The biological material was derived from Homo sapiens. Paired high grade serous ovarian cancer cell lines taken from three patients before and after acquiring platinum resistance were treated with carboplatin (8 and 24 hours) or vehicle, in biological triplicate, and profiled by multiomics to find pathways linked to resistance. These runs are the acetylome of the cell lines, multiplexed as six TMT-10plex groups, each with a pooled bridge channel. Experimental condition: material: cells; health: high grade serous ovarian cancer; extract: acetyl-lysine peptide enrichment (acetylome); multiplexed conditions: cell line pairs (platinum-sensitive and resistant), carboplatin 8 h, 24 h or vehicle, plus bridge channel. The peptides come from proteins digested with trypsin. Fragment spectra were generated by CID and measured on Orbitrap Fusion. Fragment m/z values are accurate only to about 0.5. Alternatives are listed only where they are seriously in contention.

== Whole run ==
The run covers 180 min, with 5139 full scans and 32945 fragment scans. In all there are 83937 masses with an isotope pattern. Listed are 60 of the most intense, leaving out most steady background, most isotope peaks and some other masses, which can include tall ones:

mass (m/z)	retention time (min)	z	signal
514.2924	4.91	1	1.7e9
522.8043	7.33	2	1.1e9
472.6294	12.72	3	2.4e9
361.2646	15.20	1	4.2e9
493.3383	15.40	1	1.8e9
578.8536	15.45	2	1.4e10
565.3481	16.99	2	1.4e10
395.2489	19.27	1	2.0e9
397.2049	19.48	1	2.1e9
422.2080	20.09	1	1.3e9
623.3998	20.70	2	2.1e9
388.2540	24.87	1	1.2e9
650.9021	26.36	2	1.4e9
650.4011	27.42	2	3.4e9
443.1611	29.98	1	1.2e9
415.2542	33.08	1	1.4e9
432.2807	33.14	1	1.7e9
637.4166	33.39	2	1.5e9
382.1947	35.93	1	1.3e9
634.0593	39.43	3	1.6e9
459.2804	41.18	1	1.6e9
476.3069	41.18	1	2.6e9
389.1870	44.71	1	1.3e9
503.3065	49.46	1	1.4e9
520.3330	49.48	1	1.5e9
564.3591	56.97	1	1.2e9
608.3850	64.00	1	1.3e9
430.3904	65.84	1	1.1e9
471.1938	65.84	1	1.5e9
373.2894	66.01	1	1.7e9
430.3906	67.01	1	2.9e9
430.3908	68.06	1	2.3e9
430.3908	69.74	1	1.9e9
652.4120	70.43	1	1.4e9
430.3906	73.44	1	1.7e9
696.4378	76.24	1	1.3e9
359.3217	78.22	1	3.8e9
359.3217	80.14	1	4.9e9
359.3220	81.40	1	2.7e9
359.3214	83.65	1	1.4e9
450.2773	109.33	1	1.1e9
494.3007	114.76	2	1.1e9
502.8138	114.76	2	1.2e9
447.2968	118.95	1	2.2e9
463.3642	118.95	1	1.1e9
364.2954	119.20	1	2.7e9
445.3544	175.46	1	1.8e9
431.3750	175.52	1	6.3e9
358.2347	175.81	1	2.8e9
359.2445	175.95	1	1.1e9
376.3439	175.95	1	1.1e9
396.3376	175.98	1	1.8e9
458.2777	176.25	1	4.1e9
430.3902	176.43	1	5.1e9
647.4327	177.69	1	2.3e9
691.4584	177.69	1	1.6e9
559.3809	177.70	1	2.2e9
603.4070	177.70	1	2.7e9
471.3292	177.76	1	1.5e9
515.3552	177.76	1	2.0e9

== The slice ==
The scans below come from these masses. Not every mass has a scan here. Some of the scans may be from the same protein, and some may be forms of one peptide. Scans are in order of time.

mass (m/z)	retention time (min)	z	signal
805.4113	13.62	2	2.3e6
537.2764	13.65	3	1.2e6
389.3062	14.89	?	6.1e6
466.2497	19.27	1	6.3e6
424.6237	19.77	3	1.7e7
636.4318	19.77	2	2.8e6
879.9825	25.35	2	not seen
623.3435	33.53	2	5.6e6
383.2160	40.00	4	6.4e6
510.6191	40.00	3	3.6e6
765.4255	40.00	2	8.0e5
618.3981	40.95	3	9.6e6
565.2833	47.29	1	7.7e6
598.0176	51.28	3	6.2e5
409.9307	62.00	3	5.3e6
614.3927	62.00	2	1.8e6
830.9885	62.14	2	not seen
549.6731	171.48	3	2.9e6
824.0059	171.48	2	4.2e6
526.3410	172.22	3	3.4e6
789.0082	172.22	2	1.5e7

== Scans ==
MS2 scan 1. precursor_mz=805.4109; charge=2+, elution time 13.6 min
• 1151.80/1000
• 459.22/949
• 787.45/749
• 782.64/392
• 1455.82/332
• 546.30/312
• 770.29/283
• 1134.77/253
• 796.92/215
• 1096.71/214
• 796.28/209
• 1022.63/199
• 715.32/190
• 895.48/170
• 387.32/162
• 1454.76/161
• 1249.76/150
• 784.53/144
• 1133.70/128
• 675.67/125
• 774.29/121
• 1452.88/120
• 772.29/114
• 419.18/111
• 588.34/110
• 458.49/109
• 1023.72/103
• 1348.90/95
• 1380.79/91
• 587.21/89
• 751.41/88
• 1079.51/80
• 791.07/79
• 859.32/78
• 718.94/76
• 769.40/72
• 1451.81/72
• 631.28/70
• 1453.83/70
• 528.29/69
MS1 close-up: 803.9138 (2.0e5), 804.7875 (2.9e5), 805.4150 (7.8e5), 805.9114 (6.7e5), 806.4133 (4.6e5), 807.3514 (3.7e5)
Candidate sequences:
- (tmt)-GGDQQSGYGK(ac)VSR [high, 99%]
From: a variant or close relative of Heterogeneous nuclear ribonucleoprotein D0 (HNRNPD, Q14103)
Fragment matches:
588.34,y5
751.41,y6
895.48,y8
1151.80,y10
459.22,b3
587.21,b4
715.32,b5
859.32,b7
1022.63,b8
1079.51,b9
1249.76,b10
1348.90,b11
1133.70,y10-H2O
784.53,b6-H2O
796.28,parent-H2O++

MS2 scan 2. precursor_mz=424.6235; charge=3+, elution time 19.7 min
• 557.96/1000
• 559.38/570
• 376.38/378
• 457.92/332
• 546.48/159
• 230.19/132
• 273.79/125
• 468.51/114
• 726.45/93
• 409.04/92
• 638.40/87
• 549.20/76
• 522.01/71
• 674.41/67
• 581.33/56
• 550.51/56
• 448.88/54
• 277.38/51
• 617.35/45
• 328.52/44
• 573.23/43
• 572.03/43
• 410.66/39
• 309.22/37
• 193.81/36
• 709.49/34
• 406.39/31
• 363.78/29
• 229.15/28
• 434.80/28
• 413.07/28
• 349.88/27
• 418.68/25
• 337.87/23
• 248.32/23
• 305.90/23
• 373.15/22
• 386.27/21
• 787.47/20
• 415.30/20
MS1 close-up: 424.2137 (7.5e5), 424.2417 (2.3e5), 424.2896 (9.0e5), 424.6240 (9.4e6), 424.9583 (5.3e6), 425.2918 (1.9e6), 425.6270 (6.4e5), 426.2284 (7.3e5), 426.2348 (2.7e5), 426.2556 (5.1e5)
Candidate sequences:
- (tmt)-RVIGAK(ac)K(tmt) [high, 99%]
From: Structural maintenance of chromosomes protein 3 (SMC3, Q9UQE7)
Fragment matches:
376.38,y1
546.48,y2
273.79,y2++
617.35,y3
309.22,y3++
674.41,y4
337.87,y4++
787.47,y5
386.27,b1
726.45,b5
363.78,b5++
448.88,b6++
581.33,b3-NH3
638.40,b4-NH3

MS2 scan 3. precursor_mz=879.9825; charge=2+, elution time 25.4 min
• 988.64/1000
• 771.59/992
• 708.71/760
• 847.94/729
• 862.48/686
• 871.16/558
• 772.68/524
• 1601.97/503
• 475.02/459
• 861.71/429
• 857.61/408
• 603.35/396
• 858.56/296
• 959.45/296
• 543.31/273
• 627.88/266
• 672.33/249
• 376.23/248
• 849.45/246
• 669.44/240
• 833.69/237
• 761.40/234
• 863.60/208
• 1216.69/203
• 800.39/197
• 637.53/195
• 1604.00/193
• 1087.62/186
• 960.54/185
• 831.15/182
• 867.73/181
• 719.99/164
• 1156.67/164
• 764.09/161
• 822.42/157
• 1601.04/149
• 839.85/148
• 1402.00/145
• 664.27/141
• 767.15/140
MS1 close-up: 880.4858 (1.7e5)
Candidate sequences:
- (tmt)-GAGQEQGMPAGK(ac)K(tmt) [high, 99%]
From: Probable RNA-binding protein 19 (RBM19, Q9Y4C8)
Fragment matches:
376.23,y1
603.35,y3
771.59,y5
959.45,y7
1087.62,y8
1216.69,y9
543.31,b4
672.33,b5
800.39,b6
857.61,b7
988.64,b8
1156.67,b10
871.16,parent-H2O++
772.68,y5 M+1
960.54,y7 M+1

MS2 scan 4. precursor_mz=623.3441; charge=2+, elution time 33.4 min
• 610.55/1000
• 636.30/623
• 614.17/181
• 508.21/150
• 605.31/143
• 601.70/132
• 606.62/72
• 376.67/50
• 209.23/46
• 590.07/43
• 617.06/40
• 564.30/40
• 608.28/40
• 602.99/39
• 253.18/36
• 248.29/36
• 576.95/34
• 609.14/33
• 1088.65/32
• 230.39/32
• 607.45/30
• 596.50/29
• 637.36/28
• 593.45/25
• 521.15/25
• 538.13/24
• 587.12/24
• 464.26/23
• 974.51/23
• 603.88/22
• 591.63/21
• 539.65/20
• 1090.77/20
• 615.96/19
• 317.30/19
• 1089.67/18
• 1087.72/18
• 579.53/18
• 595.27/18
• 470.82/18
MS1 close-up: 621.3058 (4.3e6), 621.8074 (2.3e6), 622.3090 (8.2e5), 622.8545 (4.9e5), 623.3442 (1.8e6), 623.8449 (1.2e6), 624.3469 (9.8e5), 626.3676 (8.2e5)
Candidate sequences:
- (tmt)-SFGDPAK(ac)PR [fairly high, 95%]
From: Probable RNA-binding protein 19 (RBM19, Q9Y4C8)
Fragment matches:
610.55,y5
464.26,b2
521.15,b3
636.30,b4
974.51,b7
593.45,y5-NH3
608.28,a4
614.17,parent-H2O++
637.36,b4 M+1

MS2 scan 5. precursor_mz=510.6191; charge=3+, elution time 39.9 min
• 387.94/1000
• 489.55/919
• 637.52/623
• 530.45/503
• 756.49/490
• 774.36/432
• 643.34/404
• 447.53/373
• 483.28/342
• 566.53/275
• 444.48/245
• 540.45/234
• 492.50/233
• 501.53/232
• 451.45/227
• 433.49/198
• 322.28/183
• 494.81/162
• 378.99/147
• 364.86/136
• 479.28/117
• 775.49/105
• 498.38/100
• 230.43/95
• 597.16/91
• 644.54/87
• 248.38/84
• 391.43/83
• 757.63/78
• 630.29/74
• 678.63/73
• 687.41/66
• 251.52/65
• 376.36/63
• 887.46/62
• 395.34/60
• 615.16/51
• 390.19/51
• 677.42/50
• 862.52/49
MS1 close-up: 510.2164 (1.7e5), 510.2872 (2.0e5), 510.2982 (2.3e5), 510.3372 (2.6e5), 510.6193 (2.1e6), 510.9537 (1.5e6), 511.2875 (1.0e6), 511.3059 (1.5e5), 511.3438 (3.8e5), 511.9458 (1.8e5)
Candidate sequences:
- (tmt)-YHIIHADIYR [high, 99%]
From: Methionine--tRNA ligase, cytoplasmic (MARS1, P56192)
Fragment matches:
451.45,y3
566.53,y4
637.52,y5
774.36,y6
387.94,y6++
887.46,y7
444.48,y7++
530.45,b2
643.34,b3
756.49,b4
447.53,b5++
540.45,b7++
597.16,b8++
678.63,b9++
433.49,y3-H2O
322.28,b3++ or b6+++
378.99,b4++ or y6-H2O++
757.63,b4 M+1
775.49,y6 M+1

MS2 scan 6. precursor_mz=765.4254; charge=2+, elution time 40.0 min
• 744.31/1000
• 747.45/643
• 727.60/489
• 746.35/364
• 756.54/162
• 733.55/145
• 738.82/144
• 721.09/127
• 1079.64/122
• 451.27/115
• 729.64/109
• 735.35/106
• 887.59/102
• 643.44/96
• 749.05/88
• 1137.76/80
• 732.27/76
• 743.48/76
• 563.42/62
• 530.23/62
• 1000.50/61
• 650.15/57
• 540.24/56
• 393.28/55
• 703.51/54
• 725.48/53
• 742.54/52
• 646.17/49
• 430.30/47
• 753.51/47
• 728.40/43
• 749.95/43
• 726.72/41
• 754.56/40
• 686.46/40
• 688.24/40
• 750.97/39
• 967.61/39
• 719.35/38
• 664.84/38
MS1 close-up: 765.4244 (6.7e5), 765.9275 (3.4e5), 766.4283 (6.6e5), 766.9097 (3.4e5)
Same neutral mass as scan 5, in a different charge state and at about the same time. The peaks in common include that scan's b2, b3, b4, y3 and y7.
Candidate sequences:
- (tmt)-YHIIHADIYR [high, 99%]
From: Methionine--tRNA ligase, cytoplasmic (MARS1, P56192)
Fragment matches:
451.27,y3
887.59,y7
1000.50,y8
1137.76,y9
393.28,b1
530.23,b2
643.44,b3
756.54,b4
1079.64,b7

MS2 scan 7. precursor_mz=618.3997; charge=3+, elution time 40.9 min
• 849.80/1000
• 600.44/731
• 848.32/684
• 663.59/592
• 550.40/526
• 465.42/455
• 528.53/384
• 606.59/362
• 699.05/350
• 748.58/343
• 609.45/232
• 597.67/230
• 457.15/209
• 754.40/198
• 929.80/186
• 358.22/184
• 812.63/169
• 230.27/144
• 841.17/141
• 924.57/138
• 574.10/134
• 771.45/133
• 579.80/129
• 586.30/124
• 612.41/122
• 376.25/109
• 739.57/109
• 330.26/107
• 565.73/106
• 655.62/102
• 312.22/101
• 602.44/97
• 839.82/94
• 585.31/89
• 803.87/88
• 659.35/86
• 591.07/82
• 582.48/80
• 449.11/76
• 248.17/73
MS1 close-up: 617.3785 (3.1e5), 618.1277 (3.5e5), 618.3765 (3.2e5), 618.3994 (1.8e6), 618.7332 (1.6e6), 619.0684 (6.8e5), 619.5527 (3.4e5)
Candidate sequences:
- (tmt)-QVAPEK(ac)PVK(tmt)K(tmt) [high, 99%]
From: Activated RNA polymerase II transcriptional coactivator p15 (SUB1, P53999)
Fragment matches:
376.25,y1
929.80,y4
465.42,y4++
550.40,y5++
663.59,y7++
699.05,y8++
748.58,y9++
358.22,b1
457.15,b2
528.53,b3
754.40,b5
924.57,b6
330.26,a1
739.57,b9++ or y9-H2O++
612.41,parent-H2O+++

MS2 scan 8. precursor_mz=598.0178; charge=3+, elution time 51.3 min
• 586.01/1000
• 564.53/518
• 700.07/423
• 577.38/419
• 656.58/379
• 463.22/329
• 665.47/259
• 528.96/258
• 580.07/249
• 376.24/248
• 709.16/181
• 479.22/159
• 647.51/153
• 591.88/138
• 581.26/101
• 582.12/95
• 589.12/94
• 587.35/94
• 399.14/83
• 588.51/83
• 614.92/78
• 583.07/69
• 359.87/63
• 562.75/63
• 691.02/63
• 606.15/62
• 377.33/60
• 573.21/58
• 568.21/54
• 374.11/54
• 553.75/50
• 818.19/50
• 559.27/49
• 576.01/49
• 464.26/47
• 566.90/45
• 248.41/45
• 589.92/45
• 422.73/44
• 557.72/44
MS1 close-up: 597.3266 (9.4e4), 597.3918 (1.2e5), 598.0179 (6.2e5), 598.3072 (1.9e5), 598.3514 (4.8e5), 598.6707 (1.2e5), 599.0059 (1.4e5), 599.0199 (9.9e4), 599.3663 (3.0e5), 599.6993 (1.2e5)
Candidate sequences:
- (tmt)-HSNLYLVATTSK(tmt) [high, 99%]
From: AP-1 complex subunit mu-2 (AP1M2, Q9Y6Q5)
Fragment matches:
376.24,y1
463.22,y2
568.21,b3
422.73,b5++
479.22,b6++
528.96,b7++
614.92,b9++
709.16,b11++
647.51,y4-H2O
656.58,b10-H2O++
700.07,b11-H2O++
564.53,b8++ or y3
665.47,y4 or b10++
377.33,y1 M+1
464.26,y2 M+1

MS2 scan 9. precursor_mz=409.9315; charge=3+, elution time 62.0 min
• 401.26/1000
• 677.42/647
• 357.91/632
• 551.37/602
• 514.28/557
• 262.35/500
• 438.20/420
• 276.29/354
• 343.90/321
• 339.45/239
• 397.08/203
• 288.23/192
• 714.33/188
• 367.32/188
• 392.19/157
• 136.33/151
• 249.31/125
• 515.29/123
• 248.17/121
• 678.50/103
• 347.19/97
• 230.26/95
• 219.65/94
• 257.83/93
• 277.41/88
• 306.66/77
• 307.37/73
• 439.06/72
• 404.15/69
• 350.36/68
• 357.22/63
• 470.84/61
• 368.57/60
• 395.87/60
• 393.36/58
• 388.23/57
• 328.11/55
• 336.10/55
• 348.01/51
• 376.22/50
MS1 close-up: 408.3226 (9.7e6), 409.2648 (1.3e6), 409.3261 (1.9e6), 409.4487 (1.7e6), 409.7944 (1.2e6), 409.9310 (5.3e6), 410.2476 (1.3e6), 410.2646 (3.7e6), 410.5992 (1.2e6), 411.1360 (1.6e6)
Candidate sequences:
- (tmt)-HALYLIIR [high, 99%]
From: Integrin beta-1-binding protein 1 (ITGB1BP1, O14713)
Fragment matches:
288.23,y2
401.26,y3
514.28,y4
257.83,y4++
677.42,y5
339.45,y5++
395.87,y6++
367.32,b1
438.20,b2
219.65,b2++
551.37,b3
276.29,b3++
714.33,b4
357.91,b4++
470.84,b6++
439.06,b2 M+1
515.29,y4 M+1
678.50,y5 M+1

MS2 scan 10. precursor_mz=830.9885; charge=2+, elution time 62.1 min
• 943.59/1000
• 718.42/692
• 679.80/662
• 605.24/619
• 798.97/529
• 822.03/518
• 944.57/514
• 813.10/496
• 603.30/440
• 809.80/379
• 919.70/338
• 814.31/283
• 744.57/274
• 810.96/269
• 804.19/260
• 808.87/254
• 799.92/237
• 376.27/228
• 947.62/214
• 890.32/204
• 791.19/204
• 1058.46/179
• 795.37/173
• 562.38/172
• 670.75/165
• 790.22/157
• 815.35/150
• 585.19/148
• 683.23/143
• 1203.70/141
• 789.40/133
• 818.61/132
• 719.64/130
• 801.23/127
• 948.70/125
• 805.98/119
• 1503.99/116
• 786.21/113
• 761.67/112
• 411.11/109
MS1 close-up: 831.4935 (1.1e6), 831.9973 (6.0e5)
Candidate sequences:
- (tmt)-EVFIPQDGK(ac)K(tmt) [high, 99%]
From: Cysteine--tRNA ligase, cytoplasmic (CARS1, P49589)
Fragment matches:
376.27,y1
603.30,y3
943.59,y6
1203.70,y8
605.24,b3
1058.46,b7
718.42,y4 or b4
822.03,parent-H2O++
944.57,y6 M+1

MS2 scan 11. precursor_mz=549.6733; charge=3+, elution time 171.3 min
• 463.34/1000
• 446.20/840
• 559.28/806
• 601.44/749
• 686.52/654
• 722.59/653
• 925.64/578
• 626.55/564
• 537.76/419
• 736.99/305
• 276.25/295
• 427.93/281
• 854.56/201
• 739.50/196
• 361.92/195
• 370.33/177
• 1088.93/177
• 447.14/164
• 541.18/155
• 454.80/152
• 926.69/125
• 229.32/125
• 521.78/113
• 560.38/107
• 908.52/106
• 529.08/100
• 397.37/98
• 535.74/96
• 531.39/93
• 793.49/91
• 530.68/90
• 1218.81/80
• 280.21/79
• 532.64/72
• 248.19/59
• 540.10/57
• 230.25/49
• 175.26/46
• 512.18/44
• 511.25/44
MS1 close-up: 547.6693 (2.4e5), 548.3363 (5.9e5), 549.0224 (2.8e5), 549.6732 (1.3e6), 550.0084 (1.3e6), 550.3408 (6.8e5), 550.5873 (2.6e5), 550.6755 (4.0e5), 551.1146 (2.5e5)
Candidate sequences:
- (tmt)-ILGLLDAYLK(ac)TR [high, 99%]
From: Elongation factor 1-gamma (EEF1G, P26641)
Fragment matches:
175.26,y1
276.25,y2
446.20,y3
559.28,y4
280.21,y4++
722.59,y5
361.92,y5++
793.49,y6
397.37,y6++
908.52,y7
454.80,y7++
511.25,y8++
626.55,b4
739.50,b5
370.33,b5++
854.56,b6
427.93,b6++
925.64,b7
463.34,b7++
1088.93,b8
601.44,b9++
686.52,b10++
736.99,b11++
447.14,y3 M+1
560.38,y4 M+1
926.69,b7 M+1

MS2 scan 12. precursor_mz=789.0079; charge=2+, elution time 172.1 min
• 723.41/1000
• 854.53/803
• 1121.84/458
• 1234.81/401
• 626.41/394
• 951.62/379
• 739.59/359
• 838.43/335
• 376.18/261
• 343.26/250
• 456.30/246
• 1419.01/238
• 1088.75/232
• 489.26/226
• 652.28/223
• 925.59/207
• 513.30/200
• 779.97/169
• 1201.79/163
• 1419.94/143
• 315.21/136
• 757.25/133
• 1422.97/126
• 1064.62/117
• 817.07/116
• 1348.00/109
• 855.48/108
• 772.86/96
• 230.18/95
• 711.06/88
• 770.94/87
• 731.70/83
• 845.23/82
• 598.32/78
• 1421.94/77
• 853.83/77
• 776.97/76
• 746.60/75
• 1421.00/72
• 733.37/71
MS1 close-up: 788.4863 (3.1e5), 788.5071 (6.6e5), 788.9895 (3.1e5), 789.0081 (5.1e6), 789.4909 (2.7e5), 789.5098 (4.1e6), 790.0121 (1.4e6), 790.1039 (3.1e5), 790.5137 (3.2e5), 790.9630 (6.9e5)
Against scan 11, the neutral mass is about 70.00 Da lighter. The peaks in common include scan 11's b4, b5, b6, b7 and b8. Shifted by that mass: scan 11's y3 to 376.18 (y1 here), y4 to 489.26 (y2 here), y5 to 652.28 (y3 here), y6 to 723.41 (y4 here), y7 to 838.43 (y5 here).
Candidate sequences:
- (tmt)-ILGLLDAYLK(tmt) [high, 99%]
From: Elongation factor 1-gamma (EEF1G, P26641)
Fragment matches:
376.18,y1
489.26,y2
652.28,y3
723.41,y4
838.43,y5
951.62,y6
1064.62,y7
1121.84,y8
1234.81,y9
343.26,b1
456.30,b2
513.30,b3
626.41,b4
739.59,b5
854.53,b6
925.59,b7
1088.75,b8
1201.79,b9
315.21,a1
598.32,a4
779.97,parent-H2O++
855.48,b6 M+1

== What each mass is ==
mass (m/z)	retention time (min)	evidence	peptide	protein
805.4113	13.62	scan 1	(tmt)-GGDQQSGYGK(ac)VSR	a variant or close relative of HNRNPD
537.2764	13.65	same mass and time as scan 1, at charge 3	(tmt)-GGDQQSGYGK(ac)VSR	a variant or close relative of HNRNPD
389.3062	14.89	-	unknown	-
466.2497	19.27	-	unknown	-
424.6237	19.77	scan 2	(tmt)-RVIGAK(ac)K(tmt)	SMC3
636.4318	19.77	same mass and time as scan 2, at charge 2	(tmt)-RVIGAK(ac)K(tmt)	SMC3
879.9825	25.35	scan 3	(tmt)-GAGQEQGMPAGK(ac)K(tmt)	RBM19
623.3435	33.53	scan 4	(tmt)-SFGDPAK(ac)PR	RBM19
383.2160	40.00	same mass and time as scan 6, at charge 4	(tmt)-YHIIHADIYR	MARS1
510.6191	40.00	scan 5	(tmt)-YHIIHADIYR	MARS1
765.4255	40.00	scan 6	(tmt)-YHIIHADIYR	MARS1
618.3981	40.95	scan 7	(tmt)-QVAPEK(ac)PVK(tmt)K(tmt)	SUB1
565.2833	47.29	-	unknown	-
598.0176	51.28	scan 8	(tmt)-HSNLYLVATTSK(tmt)	AP1M2
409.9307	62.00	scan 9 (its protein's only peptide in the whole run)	(tmt)-HALYLIIR	ITGB1BP1 (rests on one peptide)
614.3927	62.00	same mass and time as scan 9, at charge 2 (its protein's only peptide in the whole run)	(tmt)-HALYLIIR	ITGB1BP1 (rests on one peptide)
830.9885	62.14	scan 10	(tmt)-EVFIPQDGK(ac)K(tmt)	CARS1
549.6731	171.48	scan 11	(tmt)-ILGLLDAYLK(ac)TR	EEF1G
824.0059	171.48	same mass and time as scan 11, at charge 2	(tmt)-ILGLLDAYLK(ac)TR	EEF1G
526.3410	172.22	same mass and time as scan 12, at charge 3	(tmt)-ILGLLDAYLK(tmt)	EEF1G
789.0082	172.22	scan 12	(tmt)-ILGLLDAYLK(tmt)	EEF1G

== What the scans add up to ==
- Scans 3 and 4: 2 peptides of Probable RNA-binding protein 19 (RBM19, Q9Y4C8). These scans cover residues 79-87 and 260-272 of its 960 residues.
- Scans 11 and 12: 2 peptides of Elongation factor 1-gamma (EEF1G, P26641). These scans cover residues 138-149 of its 437 residues.